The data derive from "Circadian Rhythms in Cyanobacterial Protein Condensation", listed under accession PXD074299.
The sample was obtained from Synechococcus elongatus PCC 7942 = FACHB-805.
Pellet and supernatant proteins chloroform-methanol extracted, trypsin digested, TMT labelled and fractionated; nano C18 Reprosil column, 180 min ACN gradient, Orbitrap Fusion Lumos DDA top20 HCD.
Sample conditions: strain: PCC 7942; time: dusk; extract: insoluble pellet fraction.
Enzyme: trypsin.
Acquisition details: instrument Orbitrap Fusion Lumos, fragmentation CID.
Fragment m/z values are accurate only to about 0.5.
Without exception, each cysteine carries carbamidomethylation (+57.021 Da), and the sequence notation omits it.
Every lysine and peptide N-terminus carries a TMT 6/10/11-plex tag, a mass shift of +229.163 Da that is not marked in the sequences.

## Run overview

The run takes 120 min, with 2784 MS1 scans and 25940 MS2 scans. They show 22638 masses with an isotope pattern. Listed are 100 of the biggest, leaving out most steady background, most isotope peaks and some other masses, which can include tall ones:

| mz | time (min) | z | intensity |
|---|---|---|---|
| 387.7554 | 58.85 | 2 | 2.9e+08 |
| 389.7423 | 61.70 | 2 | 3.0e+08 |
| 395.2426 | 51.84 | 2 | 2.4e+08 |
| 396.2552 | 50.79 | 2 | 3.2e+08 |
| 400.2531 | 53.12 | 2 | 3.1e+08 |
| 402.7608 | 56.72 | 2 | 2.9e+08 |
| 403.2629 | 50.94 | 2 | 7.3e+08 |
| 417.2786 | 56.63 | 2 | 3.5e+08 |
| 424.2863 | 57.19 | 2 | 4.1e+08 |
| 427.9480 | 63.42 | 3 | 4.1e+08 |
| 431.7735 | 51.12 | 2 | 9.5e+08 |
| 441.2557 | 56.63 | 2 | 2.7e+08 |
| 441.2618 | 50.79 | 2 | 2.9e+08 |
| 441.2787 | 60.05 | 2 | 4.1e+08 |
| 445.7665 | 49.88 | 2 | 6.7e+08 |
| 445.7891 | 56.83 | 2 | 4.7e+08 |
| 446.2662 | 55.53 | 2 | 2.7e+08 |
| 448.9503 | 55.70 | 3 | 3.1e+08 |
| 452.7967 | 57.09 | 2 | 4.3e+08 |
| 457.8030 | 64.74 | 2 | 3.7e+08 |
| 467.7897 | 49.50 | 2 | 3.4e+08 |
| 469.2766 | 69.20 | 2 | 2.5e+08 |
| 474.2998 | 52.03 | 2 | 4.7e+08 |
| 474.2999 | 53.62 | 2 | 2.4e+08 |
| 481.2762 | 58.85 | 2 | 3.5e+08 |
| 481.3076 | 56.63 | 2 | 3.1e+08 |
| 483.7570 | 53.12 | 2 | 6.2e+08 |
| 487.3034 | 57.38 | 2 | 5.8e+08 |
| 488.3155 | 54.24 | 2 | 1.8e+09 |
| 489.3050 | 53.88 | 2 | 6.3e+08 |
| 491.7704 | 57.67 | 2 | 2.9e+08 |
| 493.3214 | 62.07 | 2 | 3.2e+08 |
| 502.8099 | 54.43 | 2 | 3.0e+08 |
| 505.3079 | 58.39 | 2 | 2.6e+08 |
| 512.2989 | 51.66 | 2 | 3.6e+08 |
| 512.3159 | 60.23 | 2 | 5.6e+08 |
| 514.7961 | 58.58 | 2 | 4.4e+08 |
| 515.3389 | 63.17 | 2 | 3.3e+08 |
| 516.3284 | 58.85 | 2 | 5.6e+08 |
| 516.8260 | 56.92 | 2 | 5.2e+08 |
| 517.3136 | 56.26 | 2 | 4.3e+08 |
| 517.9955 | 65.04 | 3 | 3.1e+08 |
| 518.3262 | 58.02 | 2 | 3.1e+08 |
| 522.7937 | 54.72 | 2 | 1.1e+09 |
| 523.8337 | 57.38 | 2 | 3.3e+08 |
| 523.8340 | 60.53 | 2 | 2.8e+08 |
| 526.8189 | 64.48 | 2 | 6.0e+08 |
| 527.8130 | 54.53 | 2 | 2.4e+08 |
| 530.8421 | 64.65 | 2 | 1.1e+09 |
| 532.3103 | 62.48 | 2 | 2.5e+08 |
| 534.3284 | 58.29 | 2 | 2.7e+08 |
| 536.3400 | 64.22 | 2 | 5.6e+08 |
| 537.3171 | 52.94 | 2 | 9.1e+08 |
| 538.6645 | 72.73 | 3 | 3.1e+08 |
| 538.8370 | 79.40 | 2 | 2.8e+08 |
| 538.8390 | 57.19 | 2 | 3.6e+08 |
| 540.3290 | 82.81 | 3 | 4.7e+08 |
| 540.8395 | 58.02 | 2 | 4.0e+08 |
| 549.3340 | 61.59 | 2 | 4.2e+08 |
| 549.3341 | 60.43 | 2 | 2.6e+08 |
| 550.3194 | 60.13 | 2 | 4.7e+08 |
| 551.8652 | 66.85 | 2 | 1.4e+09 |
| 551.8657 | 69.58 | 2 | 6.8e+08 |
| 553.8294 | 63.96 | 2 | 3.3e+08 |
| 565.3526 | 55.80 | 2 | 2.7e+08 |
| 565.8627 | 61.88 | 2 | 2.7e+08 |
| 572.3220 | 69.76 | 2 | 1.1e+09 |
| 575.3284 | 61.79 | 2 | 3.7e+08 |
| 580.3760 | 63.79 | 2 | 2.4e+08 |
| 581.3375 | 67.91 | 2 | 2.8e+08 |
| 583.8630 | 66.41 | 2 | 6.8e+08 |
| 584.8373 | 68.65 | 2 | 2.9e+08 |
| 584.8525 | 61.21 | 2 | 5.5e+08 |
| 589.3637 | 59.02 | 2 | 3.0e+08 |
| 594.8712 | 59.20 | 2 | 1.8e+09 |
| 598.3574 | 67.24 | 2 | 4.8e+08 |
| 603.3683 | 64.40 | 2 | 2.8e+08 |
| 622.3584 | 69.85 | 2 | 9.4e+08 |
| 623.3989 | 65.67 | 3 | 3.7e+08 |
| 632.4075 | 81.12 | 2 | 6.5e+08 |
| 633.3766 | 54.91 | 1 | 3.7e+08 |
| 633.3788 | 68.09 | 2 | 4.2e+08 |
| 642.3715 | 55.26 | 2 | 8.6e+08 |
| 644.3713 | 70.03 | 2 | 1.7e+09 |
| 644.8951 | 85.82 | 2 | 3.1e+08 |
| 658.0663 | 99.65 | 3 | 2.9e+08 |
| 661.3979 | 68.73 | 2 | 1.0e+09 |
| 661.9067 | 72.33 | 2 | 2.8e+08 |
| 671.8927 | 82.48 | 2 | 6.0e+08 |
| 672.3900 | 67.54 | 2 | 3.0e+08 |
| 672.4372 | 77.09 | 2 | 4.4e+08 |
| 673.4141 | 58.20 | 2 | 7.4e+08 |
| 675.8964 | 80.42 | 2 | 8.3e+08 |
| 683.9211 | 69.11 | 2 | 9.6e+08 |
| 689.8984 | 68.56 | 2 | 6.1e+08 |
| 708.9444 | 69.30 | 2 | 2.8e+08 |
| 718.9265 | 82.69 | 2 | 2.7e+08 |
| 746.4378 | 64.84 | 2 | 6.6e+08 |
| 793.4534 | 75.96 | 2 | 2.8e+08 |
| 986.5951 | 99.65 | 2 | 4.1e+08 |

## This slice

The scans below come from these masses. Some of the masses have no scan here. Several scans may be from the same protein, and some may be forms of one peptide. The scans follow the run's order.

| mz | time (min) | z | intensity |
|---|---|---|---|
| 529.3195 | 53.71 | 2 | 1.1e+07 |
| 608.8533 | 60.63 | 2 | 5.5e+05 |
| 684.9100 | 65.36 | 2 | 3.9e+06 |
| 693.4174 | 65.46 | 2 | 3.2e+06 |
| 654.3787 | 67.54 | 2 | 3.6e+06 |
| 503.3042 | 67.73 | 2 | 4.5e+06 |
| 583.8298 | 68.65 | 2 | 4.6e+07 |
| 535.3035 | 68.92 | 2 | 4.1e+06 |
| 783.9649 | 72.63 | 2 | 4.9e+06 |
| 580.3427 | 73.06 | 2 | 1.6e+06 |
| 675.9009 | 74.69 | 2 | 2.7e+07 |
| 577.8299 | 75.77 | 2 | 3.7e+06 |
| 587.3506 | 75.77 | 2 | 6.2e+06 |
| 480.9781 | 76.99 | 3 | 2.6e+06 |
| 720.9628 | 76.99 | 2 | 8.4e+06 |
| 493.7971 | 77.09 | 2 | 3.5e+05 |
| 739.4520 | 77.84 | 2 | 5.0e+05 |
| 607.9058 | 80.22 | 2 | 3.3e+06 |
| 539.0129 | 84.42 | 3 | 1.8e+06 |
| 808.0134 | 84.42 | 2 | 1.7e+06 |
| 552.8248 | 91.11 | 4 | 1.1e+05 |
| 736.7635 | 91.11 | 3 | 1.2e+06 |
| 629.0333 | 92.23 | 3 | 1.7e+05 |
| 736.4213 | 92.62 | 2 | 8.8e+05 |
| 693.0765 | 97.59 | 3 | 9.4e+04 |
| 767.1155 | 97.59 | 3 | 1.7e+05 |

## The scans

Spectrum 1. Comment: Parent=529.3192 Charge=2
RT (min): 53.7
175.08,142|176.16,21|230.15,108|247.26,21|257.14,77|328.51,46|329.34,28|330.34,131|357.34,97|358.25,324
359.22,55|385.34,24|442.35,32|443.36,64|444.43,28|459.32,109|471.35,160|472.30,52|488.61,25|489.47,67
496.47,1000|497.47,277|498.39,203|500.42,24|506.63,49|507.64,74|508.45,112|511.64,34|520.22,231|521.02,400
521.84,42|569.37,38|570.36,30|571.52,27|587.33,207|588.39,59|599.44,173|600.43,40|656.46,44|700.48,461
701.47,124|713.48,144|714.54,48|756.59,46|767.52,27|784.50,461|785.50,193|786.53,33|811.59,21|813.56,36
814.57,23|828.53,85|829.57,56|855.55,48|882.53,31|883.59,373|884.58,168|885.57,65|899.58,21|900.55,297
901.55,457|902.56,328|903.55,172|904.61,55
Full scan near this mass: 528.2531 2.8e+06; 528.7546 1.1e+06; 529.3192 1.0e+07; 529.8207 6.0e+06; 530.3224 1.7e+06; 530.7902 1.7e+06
Fragment assignments: {"y1 +R": 175.08, "y5": 459.32, "y5++": 230.15, "y6 +Q": 587.33, "y7 +I": 700.48, "b1 +Q": 358.25, "b2 +I": 471.35, "b3 +Q": 599.44, "b4 +G": 656.46, "b5 +G": 713.48, "b6 +A": 784.50, "b7 +V": 883.59, "y2-NH3": 257.14, "y4-NH3": 385.34, "y6-H2O": 569.37, "b6-NH3": 767.52, "a1": 330.34, "a2": 443.36, "a7": 855.55, "p-H2O++": 520.22, "b1 13C": 359.22, "b2 13C": 472.30, "y6 13C": 588.39, "b3 13C": 600.43, "y7 13C": 701.47, "b5 13C": 714.54, "b6 13C": 785.50, "b7 13C": 884.58}
Putative IDs: {"QIQGGAVR": "99%"}

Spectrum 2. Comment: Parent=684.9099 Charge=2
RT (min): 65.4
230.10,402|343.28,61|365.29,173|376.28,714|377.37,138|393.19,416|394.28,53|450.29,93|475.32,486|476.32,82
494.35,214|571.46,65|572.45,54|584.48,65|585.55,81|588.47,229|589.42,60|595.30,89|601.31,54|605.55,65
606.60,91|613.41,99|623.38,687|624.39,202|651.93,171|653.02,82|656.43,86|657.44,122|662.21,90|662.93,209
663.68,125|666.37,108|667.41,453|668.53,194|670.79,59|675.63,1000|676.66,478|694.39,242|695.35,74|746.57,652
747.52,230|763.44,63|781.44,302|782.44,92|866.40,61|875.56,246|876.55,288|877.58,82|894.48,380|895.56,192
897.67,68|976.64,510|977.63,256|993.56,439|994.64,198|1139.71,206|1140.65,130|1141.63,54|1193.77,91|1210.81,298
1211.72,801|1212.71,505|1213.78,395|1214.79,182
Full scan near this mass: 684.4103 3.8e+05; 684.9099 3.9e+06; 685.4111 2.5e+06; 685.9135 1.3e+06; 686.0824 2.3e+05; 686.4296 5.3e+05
Fragment assignments: {"y1 +K": 376.28, "y2 +V": 475.32, "y3 +L": 588.47, "y4 +S": 675.63, "y5 +A": 746.57, "y6 +E": 875.56, "y7 +T": 976.64, "b1 +Y": 393.19, "b2 +T": 494.35, "b3 +E": 623.38, "b4 +A": 694.39, "b5 +S": 781.44, "b6 +L": 894.48, "b7 +V": 993.56, "y3-NH3": 571.46, "y4-H2O": 657.44, "b5-H2O": 763.44, "b6-H2O": 876.55, "a1": 365.29, "a3": 595.30, "a4": 666.37, "y1 13C": 377.37, "b1 13C": 394.28, "y3 13C": 589.42, "b3 13C": 624.39, "y4 13C": 676.66, "b4 13C": 695.35, "y5 13C": 747.52, "b5 13C": 782.44, "b6-H2O 13C": 877.58, "b6 13C": 895.56, "y7 13C": 977.63, "b7 13C": 994.64}
Putative IDs: {"YTEASLVK": "99%"}

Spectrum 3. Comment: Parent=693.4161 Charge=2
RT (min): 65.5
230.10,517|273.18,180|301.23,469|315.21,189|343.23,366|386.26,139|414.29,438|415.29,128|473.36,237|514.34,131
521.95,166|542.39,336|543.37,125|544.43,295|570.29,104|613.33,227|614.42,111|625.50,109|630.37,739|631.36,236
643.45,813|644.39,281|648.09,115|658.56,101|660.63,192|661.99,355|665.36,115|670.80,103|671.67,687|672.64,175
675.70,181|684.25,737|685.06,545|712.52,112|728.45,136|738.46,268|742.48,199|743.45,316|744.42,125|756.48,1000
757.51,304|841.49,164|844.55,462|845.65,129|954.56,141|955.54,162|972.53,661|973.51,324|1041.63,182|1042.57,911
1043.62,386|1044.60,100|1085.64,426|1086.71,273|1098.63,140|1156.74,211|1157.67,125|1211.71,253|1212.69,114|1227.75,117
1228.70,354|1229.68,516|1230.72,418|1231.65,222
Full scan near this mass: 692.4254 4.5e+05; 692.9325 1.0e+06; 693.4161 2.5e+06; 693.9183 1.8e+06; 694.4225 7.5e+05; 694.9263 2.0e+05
Fragment assignments: {"y6": 630.37, "y7 +L": 743.45, "y8 +T": 844.55, "y9 +Q": 972.53, "y10 +I": 1085.64, "b1 +A": 301.23, "b2 +I": 414.29, "b3 +Q": 542.39, "b4 +T": 643.45, "b5 +L": 756.48, "b7 +PT": 954.56, "b8 +S": 1041.63, "b9 +G": 1098.63, "b10 +I": 1211.71, "y6-NH3": 613.33, "y9-NH3": 955.54, "b4-H2O": 625.50, "b5-H2O": 738.46, "a1": 273.18, "a2": 386.26, "a3": 514.34, "a5": 728.45, "p-H2O++": 684.25, "b2 13C": 415.29, "y6-NH3 13C": 614.42, "y6 13C": 631.36, "b4 13C": 644.39, "y7 13C": 744.42, "b5 13C": 757.51, "y8 13C": 845.65, "y9 13C": 973.51, "y10 13C": 1086.71, "b10 13C": 1212.69}
Putative IDs: {"AIQTLPTSGIR": "99%"}

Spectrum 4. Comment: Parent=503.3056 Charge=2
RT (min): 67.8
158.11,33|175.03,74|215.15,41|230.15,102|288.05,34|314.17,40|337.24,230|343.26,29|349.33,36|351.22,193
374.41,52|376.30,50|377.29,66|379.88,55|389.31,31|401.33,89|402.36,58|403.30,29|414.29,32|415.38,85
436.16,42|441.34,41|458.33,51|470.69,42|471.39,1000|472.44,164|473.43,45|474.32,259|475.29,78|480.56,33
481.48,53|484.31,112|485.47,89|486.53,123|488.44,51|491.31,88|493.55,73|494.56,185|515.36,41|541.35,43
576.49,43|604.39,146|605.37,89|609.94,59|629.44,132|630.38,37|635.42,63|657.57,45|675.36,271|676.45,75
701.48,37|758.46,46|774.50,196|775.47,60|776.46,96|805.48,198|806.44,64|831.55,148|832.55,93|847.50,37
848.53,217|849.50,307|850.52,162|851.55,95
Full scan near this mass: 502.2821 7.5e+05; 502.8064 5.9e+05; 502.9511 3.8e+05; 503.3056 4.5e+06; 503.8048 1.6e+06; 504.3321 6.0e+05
Fragment assignments: {"y5": 515.36, "y6 +N": 629.44, "b1 +F": 377.29, "b2 +N": 491.31, "b3 +I": 604.39, "b4 +A": 675.36, "b5 +V": 774.50, "b6 +G": 831.55, "y1-NH3": 158.11, "y2-NH3": 215.15, "y3-NH3": 314.17, "b2-NH3": 474.32, "a1": 349.33, "p-H2O++": 494.56, "b2-NH3 13C": 475.29, "y6 13C": 630.38, "b4 13C": 676.45, "b5 13C": 775.47, "b6 13C": 832.55}
Putative IDs: {"FNIAVGR": "99%"}

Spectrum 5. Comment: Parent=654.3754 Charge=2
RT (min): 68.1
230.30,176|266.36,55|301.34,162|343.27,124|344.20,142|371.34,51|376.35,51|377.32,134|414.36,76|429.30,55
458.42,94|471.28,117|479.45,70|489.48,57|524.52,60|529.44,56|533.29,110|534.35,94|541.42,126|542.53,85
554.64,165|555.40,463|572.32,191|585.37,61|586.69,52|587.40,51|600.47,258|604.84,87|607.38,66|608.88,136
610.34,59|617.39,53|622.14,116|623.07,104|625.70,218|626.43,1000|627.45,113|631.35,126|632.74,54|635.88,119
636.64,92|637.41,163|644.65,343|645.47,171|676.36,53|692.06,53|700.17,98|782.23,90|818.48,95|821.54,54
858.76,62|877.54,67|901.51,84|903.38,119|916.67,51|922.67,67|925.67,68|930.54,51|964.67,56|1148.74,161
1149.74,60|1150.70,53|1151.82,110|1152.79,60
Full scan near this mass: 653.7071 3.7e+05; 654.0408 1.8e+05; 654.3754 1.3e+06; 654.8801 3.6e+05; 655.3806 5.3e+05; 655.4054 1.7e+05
Fragment assignments: -
Putative IDs: not identified

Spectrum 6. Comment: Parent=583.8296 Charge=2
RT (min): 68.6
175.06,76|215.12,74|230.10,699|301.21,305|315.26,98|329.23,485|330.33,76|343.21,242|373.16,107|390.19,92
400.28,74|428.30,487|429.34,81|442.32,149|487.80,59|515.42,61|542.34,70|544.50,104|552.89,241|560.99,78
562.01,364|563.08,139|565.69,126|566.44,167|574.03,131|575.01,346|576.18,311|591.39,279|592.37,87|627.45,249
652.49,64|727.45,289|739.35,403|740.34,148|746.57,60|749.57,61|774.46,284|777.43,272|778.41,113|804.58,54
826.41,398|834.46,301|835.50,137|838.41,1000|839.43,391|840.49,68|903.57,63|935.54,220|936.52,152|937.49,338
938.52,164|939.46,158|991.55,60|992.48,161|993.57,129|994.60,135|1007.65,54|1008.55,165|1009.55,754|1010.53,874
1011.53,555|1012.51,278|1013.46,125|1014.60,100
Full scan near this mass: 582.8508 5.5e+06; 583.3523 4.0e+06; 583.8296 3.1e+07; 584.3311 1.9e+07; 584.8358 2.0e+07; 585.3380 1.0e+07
Fragment assignments: {"y1 +R": 175.06, "y4 +GTG": 390.19, "y6 +YW": 739.35, "y7 +V": 838.41, "b1 +V": 329.23, "b2 +V": 428.30, "b3 +Y": 591.39, "b4 +W": 777.43, "b5 +G": 834.46, "b6 +T": 935.54, "b7 +G": 992.48, "y2-NH3": 215.12, "y3-H2O": 315.26, "y4-NH3": 373.16, "a1": 301.21, "a2": 400.28, "p-H2O++": 575.01, "b2 13C": 429.34, "b3 13C": 592.37, "y6 13C": 740.34, "b4 13C": 778.41, "b5 13C": 835.50, "y7 13C": 839.43, "b6 13C": 936.52, "b7 13C": 993.57}
Putative IDs: {"VVYWGTGR": "99%"}

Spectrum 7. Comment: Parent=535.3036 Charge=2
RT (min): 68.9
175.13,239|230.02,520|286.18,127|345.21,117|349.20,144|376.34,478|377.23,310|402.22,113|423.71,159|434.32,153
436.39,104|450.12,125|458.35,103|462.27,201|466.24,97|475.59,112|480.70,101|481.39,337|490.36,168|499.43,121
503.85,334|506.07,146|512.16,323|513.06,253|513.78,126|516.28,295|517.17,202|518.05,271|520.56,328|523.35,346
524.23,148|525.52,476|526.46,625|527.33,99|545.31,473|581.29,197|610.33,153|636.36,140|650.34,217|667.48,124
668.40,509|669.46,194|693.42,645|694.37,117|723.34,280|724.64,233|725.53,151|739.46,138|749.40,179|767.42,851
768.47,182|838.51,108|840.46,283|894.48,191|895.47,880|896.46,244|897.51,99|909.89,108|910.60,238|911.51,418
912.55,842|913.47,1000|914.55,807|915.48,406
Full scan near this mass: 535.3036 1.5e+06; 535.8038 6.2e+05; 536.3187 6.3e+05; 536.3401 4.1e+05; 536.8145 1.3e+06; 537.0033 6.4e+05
Fragment assignments: {"y1 +R": 175.13, "y3 +VQ": 402.22, "y5 +FS": 636.36, "y6 +G": 693.42, "b2 +FG": 434.32, "b3 +F": 581.29, "b4 +S": 668.40, "b5 +V": 767.42, "b6 +Q": 895.47, "y2-NH3": 286.18, "b4-H2O": 650.34, "b5-H2O": 749.40, "a1": 349.20, "a5": 739.46, "p-H2O++": 526.46, "b4 13C": 669.46, "y6 13C": 694.37, "b5 13C": 768.47, "b6 13C": 896.46}
Putative IDs: {"FGFSVQR": "99%"}

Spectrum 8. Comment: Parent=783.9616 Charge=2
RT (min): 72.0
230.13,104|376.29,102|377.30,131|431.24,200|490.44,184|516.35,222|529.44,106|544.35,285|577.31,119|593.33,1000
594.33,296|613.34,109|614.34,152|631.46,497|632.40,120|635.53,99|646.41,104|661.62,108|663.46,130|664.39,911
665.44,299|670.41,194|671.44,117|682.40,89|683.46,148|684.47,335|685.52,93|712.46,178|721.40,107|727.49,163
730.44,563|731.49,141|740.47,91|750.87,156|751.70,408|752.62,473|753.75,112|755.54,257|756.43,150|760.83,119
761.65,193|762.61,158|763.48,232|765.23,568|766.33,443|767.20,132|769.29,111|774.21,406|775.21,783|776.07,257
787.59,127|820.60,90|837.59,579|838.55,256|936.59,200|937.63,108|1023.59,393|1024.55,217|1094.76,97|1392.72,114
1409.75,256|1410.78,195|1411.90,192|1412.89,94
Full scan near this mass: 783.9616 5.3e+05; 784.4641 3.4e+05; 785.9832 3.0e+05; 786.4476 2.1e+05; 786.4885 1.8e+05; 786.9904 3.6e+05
Fragment assignments: {"y6": 683.46, "y8 +GP": 837.59, "y9 +V": 936.59, "y10 +S": 1023.59, "b2 +SN": 431.24, "b3 +L": 544.35, "b4 +S": 631.46, "b5 +V": 730.44, "b6 +G": 787.59, "b9 +PPL": 1094.76, "b12 +NLA": 1392.72, "y7-NH3": 763.48, "b4-H2O": 613.34, "b4-NH3": 614.34, "b5-H2O": 712.46, "a3": 516.35, "p-H2O++": 775.21, "b4 13C": 632.40, "b5 13C": 731.49, "y8 13C": 838.55, "y9 13C": 937.63, "y10 13C": 1024.55}
Putative IDs: {"SNLSVGPPLNLAR": "99%"}

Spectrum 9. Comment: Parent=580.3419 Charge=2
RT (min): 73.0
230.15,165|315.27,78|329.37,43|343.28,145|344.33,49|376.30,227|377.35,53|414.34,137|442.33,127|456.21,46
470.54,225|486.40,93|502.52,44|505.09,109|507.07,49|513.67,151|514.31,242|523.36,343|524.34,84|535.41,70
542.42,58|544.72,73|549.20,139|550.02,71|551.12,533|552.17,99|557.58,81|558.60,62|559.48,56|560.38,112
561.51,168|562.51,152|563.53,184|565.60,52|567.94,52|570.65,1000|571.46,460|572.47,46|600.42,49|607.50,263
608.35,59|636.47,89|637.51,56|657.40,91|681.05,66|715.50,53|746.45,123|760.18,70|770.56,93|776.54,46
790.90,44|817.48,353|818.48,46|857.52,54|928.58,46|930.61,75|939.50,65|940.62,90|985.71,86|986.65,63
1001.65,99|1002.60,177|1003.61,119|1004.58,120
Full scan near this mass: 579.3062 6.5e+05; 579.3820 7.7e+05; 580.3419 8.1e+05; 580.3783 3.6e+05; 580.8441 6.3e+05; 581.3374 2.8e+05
Fragment assignments: {"y6": 560.38, "y7 +W": 746.45, "y8 +A": 817.48, "b1 +I": 343.28, "b2 +A": 414.34, "b3 +W": 600.42, "b4 +G": 657.40, "b5 +L": 770.56, "b6 +S": 857.52, "b7 +A": 928.58, "b8 +G": 985.71, "y6-H2O": 542.42, "a1": 315.27, "y8 13C": 818.48, "b8 13C": 986.65}
Putative IDs: {"IAWGLSAGR": "99%"}

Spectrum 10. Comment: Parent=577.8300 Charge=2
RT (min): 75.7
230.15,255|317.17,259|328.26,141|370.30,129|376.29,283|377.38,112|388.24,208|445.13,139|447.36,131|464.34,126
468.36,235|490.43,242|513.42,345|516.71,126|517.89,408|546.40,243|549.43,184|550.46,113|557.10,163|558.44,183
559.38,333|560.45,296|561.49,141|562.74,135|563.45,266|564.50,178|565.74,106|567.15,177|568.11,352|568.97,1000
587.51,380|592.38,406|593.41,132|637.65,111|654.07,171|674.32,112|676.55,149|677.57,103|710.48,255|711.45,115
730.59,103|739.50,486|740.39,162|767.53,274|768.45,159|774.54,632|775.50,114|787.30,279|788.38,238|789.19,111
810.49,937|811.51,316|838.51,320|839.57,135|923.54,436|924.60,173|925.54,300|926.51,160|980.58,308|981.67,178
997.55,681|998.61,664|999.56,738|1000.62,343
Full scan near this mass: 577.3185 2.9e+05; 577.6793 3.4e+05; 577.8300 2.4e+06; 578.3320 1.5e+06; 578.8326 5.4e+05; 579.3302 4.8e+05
Fragment assignments: {"y5": 563.45, "y6 +F": 710.48, "y7 +G": 767.53, "y8 +A": 838.51, "b1 +S": 317.17, "b2 +A": 388.24, "b4 +GF": 592.38, "b5 +F": 739.50, "b6 +A": 810.49, "b7 +L": 923.54, "b8 +G": 980.58, "y3-NH3": 328.26, "b2-H2O": 370.30, "p-H2O++": 568.97, "b4 13C": 593.41, "y6 13C": 711.45, "b5 13C": 740.39, "y7 13C": 768.45, "b6 13C": 811.51, "y8 13C": 839.57, "b7 13C": 924.60, "b8 13C": 981.67}
Putative IDs: {"SAGFFALGR": "99%"}

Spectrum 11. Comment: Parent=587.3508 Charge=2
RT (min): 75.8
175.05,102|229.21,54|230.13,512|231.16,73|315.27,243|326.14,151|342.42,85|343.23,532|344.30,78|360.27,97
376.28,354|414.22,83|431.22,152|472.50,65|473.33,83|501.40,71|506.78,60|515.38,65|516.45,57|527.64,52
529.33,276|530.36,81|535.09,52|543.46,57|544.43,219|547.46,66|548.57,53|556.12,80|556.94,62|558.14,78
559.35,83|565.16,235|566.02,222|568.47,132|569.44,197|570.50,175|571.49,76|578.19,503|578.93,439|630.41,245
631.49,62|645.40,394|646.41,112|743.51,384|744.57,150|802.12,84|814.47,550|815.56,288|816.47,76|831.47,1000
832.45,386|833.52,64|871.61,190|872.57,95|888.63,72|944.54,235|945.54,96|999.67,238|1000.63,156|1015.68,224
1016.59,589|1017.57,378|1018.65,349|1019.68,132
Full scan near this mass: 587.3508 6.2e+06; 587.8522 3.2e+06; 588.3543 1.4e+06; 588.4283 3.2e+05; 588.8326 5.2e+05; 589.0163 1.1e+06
Fragment assignments: {"y1 +R": 175.05, "y3 +GQ": 360.27, "y4 +A": 431.22, "y5 +L": 544.43, "y6 +T": 645.40, "y7 +W": 831.47, "b1 +L": 343.23, "b2 +W": 529.33, "b3 +T": 630.41, "b4 +L": 743.51, "b5 +A": 814.47, "b6 +G": 871.61, "b7 +Q": 999.67, "y4-NH3": 414.22, "a1": 315.27, "a2": 501.40, "p-H2O++": 578.19, "b2 13C": 530.36, "b3 13C": 631.49, "y6 13C": 646.41, "b4 13C": 744.57, "b5 13C": 815.56, "y7 13C": 832.45, "b6 13C": 872.57, "b7 13C": 1000.63}
Putative IDs: {"LWTLAGQR": "99%"}

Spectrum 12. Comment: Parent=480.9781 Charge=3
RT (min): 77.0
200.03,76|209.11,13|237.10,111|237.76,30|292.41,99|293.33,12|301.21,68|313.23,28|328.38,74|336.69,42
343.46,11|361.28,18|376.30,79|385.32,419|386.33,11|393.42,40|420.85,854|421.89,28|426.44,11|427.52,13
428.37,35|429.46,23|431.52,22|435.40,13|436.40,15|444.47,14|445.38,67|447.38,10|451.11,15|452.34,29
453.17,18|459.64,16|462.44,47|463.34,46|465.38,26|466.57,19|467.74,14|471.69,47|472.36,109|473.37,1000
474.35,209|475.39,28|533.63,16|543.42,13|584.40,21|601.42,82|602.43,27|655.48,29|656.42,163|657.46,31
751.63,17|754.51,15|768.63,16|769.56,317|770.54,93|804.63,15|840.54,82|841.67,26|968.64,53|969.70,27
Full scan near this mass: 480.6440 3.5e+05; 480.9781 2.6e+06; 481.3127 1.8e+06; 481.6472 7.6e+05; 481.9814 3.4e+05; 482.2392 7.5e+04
Fragment assignments: {"y1 +K": 376.30, "y2 +P": 473.37, "y2++": 237.10, "y3 +Q": 601.42, "y4++ +A": 336.69, "y5++ +L": 393.42, "b1 +A": 301.21, "b4 +LEL": 656.42, "b5 +L": 769.56, "b5++": 385.32, "b6 +A": 840.54, "b6++": 420.85, "b7 +Q": 968.64, "y3-NH3": 584.40, "y3-H2O++": 292.41, "y2 13C": 474.35, "y3 13C": 602.43, "b4 13C": 657.46, "b5 13C": 770.54, "b6 13C": 841.67, "b7 13C": 969.70}
Putative IDs: {"ALELLAQPK": "99%"}

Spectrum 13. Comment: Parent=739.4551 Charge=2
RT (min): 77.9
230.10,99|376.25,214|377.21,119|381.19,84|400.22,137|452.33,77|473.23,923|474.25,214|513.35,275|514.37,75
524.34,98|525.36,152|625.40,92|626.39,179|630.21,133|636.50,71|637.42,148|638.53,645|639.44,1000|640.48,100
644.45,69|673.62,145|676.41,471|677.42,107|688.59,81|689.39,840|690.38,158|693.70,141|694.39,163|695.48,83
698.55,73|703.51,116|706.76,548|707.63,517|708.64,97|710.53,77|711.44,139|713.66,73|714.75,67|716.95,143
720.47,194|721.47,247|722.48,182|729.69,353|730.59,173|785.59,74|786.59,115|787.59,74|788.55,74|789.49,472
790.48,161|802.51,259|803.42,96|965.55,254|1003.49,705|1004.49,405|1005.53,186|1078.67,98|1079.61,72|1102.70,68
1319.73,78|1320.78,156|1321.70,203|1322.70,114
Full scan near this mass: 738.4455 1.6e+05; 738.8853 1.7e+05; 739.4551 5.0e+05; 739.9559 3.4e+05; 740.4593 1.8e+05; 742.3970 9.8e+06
Fragment assignments: {"y1 +K": 376.25, "y4 +PSE": 689.39, "y5 +L": 802.51, "y6 +Y": 965.55, "y7 +L": 1078.67, "b2 +GL": 400.22, "b3 +L": 513.35, "b4 +Y": 676.41, "b5 +L": 789.49, "b8 +PSE": 1102.70, "y5-NH3": 785.59, "b3 13C": 514.37, "b4 13C": 677.42, "y4 13C": 690.38, "b5 13C": 790.48, "y5 13C": 803.42, "y7 13C": 1079.61}
Putative IDs: {"GLLYLPSEK": "99%"}

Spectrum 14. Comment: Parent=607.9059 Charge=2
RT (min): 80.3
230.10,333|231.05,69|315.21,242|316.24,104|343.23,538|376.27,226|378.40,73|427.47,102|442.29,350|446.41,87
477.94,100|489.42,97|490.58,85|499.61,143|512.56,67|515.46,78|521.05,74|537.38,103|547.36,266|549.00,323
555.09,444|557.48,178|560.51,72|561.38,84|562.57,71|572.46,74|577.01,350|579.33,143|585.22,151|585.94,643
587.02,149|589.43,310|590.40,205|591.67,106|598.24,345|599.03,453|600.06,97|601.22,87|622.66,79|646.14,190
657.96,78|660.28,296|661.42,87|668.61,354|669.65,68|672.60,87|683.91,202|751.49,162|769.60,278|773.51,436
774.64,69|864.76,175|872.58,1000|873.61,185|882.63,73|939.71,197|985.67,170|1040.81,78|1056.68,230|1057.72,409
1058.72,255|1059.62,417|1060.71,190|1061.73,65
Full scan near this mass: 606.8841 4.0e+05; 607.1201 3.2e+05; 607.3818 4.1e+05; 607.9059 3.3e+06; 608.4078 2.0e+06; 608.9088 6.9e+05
Fragment assignments: {"y4": 446.41, "y5 +T": 547.36, "y6 +L": 660.28, "y7 +I": 773.51, "y8 +V": 872.58, "b1 +I": 343.23, "b2 +V": 442.29, "b4 +IL": 668.61, "b5 +T": 769.60, "b6 +I": 882.63, "b7 +G": 939.71, "b8 +T": 1040.81, "y7-H2O++": 378.40, "b3-H2O": 537.38, "b5-H2O": 751.49, "a1 or y3-H2O": 315.21, "p-H2O++": 599.03, "y6 13C": 661.42, "b4 13C": 669.65, "y7 13C": 774.64, "y8 13C": 873.61}
Putative IDs: {"IVILTIGTR": "99%"}

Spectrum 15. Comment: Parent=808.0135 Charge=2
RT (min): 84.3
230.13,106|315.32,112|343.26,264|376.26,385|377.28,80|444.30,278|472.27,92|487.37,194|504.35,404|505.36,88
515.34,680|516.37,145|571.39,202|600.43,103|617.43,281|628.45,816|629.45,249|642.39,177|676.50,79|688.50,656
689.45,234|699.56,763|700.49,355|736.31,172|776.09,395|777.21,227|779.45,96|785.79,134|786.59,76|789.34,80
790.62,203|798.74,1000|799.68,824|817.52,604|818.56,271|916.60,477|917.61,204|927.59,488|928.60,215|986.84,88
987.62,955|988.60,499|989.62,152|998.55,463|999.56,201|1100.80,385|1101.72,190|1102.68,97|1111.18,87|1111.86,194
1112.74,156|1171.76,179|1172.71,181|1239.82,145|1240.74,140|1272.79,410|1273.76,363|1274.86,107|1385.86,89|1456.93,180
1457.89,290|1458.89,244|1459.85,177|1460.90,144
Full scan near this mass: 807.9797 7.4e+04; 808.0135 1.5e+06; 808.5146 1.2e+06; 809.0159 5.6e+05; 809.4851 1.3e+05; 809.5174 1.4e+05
Fragment assignments: {"y1 +K": 376.26, "y2 +Q": 504.35, "y3 +L": 617.43, "y4 +A": 688.50, "y5 +E": 817.52, "y6 +V": 916.60, "y7 +A": 987.62, "y8 +I": 1100.80, "y9 +A": 1171.76, "y10 +T": 1272.79, "b1 +L": 343.26, "b2 +T": 444.30, "b3 +A": 515.34, "b4 +I": 628.45, "b5 +A": 699.56, "b7 +VE": 927.59, "b8 +A": 998.55, "b9 +L": 1111.86, "b10 +Q": 1239.82, "a1": 315.32, "a3 or y2-NH3": 487.37, "a4 or y3-NH3": 600.43, "y1 13C": 377.28, "y2 13C": 505.36, "b3 13C": 516.37, "b4 13C": 629.45, "y4 13C": 689.45, "b5 13C": 700.49, "y5 13C": 818.56, "y6 13C": 917.61, "b7 13C": 928.60, "y7 13C": 988.60, "b8 13C": 999.56, "y8 13C": 1101.72, "b9 13C": 1112.74, "b10 13C": 1240.74, "y10 13C": 1273.76}
Putative IDs: {"LTAIAVEALQK": "99%"}

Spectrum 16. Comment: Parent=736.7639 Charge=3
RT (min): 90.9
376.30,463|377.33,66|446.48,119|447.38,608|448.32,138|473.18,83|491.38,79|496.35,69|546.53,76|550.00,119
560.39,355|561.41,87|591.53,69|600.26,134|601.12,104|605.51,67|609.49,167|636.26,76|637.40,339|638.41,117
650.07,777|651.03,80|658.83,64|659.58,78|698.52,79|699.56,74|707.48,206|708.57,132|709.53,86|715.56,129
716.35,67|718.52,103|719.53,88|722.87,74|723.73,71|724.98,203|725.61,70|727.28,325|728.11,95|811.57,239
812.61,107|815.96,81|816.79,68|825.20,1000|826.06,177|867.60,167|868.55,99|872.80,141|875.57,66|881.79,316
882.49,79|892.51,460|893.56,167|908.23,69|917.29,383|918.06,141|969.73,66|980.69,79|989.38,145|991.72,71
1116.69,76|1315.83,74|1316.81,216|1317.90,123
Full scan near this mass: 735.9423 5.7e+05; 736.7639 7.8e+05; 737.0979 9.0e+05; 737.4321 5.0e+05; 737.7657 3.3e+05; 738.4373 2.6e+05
Fragment assignments: {"y1 +K": 376.30, "y2 +A": 447.38, "y3 +L": 560.39, "y4 +M(ox)": 707.48, "y6 +GQ": 892.51, "y7 +V": 991.72, "y7++": 496.35, "b4": 698.52, "b5 +L": 811.57, "b7 +GT": 969.73, "b8 +M(ox)": 1116.69, "b9++ +T": 609.49, "b10 +V": 1316.81, "b10++": 658.83, "b13++ +GQM(ox)": 825.20, "b14++ +L": 881.79, "b15++ +A": 917.29, "y6-NH3": 875.57, "b8-H2O++": 550.00, "b10-H2O++": 650.07, "b13-H2O++": 815.96, "y1 13C": 377.33, "y2 13C": 448.32, "y3 13C": 561.41, "y6 13C": 893.56, "b10 13C": 1317.90}
Putative IDs: {"ILELLGTM(ox)TVGQM(ox)LAK": "99%"}

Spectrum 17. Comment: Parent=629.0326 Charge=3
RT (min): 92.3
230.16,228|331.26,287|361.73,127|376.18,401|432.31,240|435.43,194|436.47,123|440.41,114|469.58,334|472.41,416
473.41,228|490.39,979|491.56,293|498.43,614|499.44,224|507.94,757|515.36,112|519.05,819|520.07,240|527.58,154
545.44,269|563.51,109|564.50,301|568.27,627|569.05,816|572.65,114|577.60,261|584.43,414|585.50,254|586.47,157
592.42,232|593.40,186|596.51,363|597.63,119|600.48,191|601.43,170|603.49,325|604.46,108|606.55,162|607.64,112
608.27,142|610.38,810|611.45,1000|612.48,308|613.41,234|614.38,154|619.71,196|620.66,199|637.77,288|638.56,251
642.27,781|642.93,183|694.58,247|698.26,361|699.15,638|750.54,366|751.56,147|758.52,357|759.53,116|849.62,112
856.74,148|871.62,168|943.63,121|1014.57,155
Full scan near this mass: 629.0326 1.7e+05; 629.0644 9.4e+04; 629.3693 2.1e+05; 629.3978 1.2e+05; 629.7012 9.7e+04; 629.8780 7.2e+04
Fragment assignments: {"y4": 498.43, "y5 +L": 611.45, "y6 +M(ox)": 758.52, "y7 +L": 871.62, "b2 +PL": 440.41, "b6": 943.63, "b7 +A": 1014.57, "b7++": 507.94, "b8++ +L": 564.50, "b9++ +M(ox)": 637.77, "b10++ +L": 694.58, "y4 13C": 499.44, "y5 13C": 612.48, "y6 13C": 759.53}
Putative IDs: {"PLPDYQALM(ox)LPLLR": "90%"}

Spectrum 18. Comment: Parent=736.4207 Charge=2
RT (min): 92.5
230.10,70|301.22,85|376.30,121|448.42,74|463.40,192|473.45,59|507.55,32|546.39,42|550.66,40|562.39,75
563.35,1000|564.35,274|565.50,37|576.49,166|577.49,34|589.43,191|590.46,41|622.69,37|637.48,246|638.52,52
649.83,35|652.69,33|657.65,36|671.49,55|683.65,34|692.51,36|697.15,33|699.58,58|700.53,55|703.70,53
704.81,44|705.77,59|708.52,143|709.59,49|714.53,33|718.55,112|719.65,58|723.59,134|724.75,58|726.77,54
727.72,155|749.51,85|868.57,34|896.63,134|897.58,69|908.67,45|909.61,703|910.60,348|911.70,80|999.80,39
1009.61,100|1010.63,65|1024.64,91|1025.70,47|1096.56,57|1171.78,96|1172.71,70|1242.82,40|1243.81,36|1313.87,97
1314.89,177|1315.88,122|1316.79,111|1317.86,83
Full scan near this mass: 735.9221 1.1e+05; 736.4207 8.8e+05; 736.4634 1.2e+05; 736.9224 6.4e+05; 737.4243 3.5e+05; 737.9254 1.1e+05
Fragment assignments: {"y1 +K": 376.30, "y2 +S": 463.40, "y3 +L": 576.49, "y4 +F": 723.59, "y5 +W": 909.61, "y6 +D": 1024.64, "y7 +F": 1171.78, "b1 +A": 301.22, "b2 +F": 448.42, "b3 +D": 563.35, "b4 +W": 749.51, "b5 +F": 896.63, "b6 +L": 1009.61, "b7 +S": 1096.56, "b3-NH3": 546.39, "a5": 868.57, "p-H2O++": 727.72, "b3 13C": 564.35, "y3 13C": 577.49, "y4 13C": 724.75, "b5 13C": 897.58, "y5 13C": 910.60, "b6 13C": 1010.63, "y6 13C": 1025.70, "y7 13C": 1172.71}
Putative IDs: {"AFDWFLSK": "99%"}

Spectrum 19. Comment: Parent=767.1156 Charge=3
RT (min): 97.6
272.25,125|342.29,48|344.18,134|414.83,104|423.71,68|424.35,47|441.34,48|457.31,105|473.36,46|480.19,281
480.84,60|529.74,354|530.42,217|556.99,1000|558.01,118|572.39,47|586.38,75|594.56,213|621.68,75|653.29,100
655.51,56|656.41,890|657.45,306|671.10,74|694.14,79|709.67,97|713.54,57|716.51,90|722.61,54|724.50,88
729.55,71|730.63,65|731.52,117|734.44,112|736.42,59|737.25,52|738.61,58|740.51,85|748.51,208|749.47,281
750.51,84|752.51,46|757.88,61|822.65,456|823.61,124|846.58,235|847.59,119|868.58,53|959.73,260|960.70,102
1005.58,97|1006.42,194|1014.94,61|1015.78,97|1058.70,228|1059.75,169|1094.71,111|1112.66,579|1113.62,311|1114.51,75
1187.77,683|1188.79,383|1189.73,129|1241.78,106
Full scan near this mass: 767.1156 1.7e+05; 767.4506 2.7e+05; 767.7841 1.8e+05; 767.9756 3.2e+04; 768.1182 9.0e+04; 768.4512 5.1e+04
Fragment assignments: {"y2 +PR": 272.25, "y6": 656.41, "y8 +VL": 868.58, "y10 +PM(ox)": 1112.66, "y10++": 556.99, "y11 +E": 1241.78, "y12++ +V": 671.10, "b6": 846.58, "b7 +L": 959.73, "b8 +V": 1058.70, "b9 +E": 1187.77, "b9++": 594.56, "b11++ +PM(ox)": 716.51, "b13++ +VL": 822.65, "y7-NH3": 752.51, "b5-H2O": 729.55, "b17-H2O++": 1005.58, "y6 13C": 657.45, "b6 13C": 847.59, "b7 13C": 960.70, "b8 13C": 1059.75, "y10 13C": 1113.62, "b9 13C": 1188.79}
Putative IDs: {"LGVFTVLVEPM(ox)VLPSSLPR": "90%"}

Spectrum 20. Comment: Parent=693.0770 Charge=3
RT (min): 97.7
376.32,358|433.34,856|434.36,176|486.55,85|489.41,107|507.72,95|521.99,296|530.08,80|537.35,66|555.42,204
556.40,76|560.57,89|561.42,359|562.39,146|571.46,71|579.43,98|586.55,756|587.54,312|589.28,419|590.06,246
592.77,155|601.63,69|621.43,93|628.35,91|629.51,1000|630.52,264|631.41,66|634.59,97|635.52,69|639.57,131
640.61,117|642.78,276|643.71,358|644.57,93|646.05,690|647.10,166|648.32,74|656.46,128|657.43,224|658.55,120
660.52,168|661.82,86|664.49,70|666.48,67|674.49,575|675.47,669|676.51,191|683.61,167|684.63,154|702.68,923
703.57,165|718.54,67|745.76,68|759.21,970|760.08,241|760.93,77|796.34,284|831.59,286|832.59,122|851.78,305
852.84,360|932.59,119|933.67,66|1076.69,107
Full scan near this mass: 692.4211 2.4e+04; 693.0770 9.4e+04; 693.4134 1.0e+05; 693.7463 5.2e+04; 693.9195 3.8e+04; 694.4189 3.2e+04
Fragment assignments: {"y1 +K": 376.32, "y2 +G": 433.34, "y3 +Q": 561.42, "y4 +L": 674.49, "b7++": 507.72, "b9++ +YL": 646.05, "b10++ +L": 702.68, "b11++ +L": 759.21, "b13++ +QG": 851.78, "y4-H2O": 656.46, "y4-NH3": 657.43, "b8++ or y8++": 589.28, "y2 13C": 434.36, "y3 13C": 562.39, "y4-NH3 13C": 658.55}
Putative IDs: {"DNVPVM(ox)LYLLLQGK": "90%"}

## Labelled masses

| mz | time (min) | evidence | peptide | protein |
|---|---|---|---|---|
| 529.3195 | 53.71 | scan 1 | QIQGGAVR | tyrS |
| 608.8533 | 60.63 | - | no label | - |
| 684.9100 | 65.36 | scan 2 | YTEASLVK | topA |
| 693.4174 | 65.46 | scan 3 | AIQTLPTSGIR | menD |
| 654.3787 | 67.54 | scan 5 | no label | - |
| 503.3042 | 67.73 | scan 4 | FNIAVGR | tyrS |
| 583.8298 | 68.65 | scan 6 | VVYWGTGR | rpsI |
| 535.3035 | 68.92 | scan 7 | FGFSVQR | GUN4-like domain-containing protein (Q31M06) |
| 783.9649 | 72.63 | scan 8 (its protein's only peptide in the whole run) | SNLSVGPPLNLAR | Proteasome-type protease (Q31PF4) (rests on one peptide) |
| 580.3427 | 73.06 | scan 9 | IAWGLSAGR | topA |
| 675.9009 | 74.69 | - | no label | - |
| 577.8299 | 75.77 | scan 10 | SAGFFALGR | menD |
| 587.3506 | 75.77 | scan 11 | LWTLAGQR | topA |
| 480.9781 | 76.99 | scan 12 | ALELLAQPK | topA |
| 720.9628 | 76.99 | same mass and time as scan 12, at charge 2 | ALELLAQPK | topA |
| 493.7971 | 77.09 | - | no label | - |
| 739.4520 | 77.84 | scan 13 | GLLYLPSEK | GUN4-like domain-containing protein (Q31M06) |
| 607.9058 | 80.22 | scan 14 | IVILTIGTR | Glycosyltransferase family 28 N-terminal domain-containing protein (Q31LK5) |
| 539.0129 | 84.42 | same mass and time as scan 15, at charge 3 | LTAIAVEALQK | Glycosyltransferase family 28 N-terminal domain-containing protein (Q31LK5) |
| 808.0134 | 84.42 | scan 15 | LTAIAVEALQK | Glycosyltransferase family 28 N-terminal domain-containing protein (Q31LK5) |
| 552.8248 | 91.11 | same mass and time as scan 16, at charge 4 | ILELLGTM(ox)TVGQM(ox)LAK | tyrS |
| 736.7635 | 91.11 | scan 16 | ILELLGTM(ox)TVGQM(ox)LAK | tyrS |
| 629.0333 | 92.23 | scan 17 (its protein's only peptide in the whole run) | PLPDYQALM(ox)LPLLR | Mrr restriction system protein (Q31MJ7) (rests on one peptide) |
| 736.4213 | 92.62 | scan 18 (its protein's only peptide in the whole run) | AFDWFLSK | Glycosyltransferase RgtA/B/C/D-like domain-containing protein (Q31NY7) (rests on one peptide) |
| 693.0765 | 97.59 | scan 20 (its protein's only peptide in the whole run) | DNVPVM(ox)LYLLLQGK | beta-fructofuranosidase (Q31R90) (rests on one peptide) |
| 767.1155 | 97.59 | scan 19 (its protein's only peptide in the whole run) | LGVFTVLVEPM(ox)VLPSSLPR | HAD-superfamily phosphatase subfamily IIIA (Q31KJ3) (rests on one peptide) |

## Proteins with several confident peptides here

- Scans 1, 4 and 16: 3 peptides of Tyrosine--tRNA ligase (tyrS, Q31K19). These scans cover residues 143-158, 202-208 and 359-366 of its 402 residues.
- Scans 2, 9, 11 and 12: 4 peptides of DNA topoisomerase 1 (topA, P34185). These scans cover residues 170-178, 220-227, 485-492 and 771-779 of its 883 residues.
- Scans 3 and 10: 2 peptides of 2-succinyl-5-enolpyruvyl-6-hydroxy-3-cyclohexene-1-carboxylate synthase (menD, Q31NA4). These scans cover residues 67-75 and 543-553 of its 582 residues.
- Scans 7 and 13: 2 peptides of GUN4-like domain-containing protein (Synpcc7942_1883, Q31M06). These scans cover residues 87-95 and 164-170 of its 239 residues.
- Scans 14 and 15: 2 peptides of Glycosyltransferase family 28 N-terminal domain-containing protein (Synpcc7942_2034, Q31LK5). These scans cover residues 3-11 and 259-269 of its 412 residues.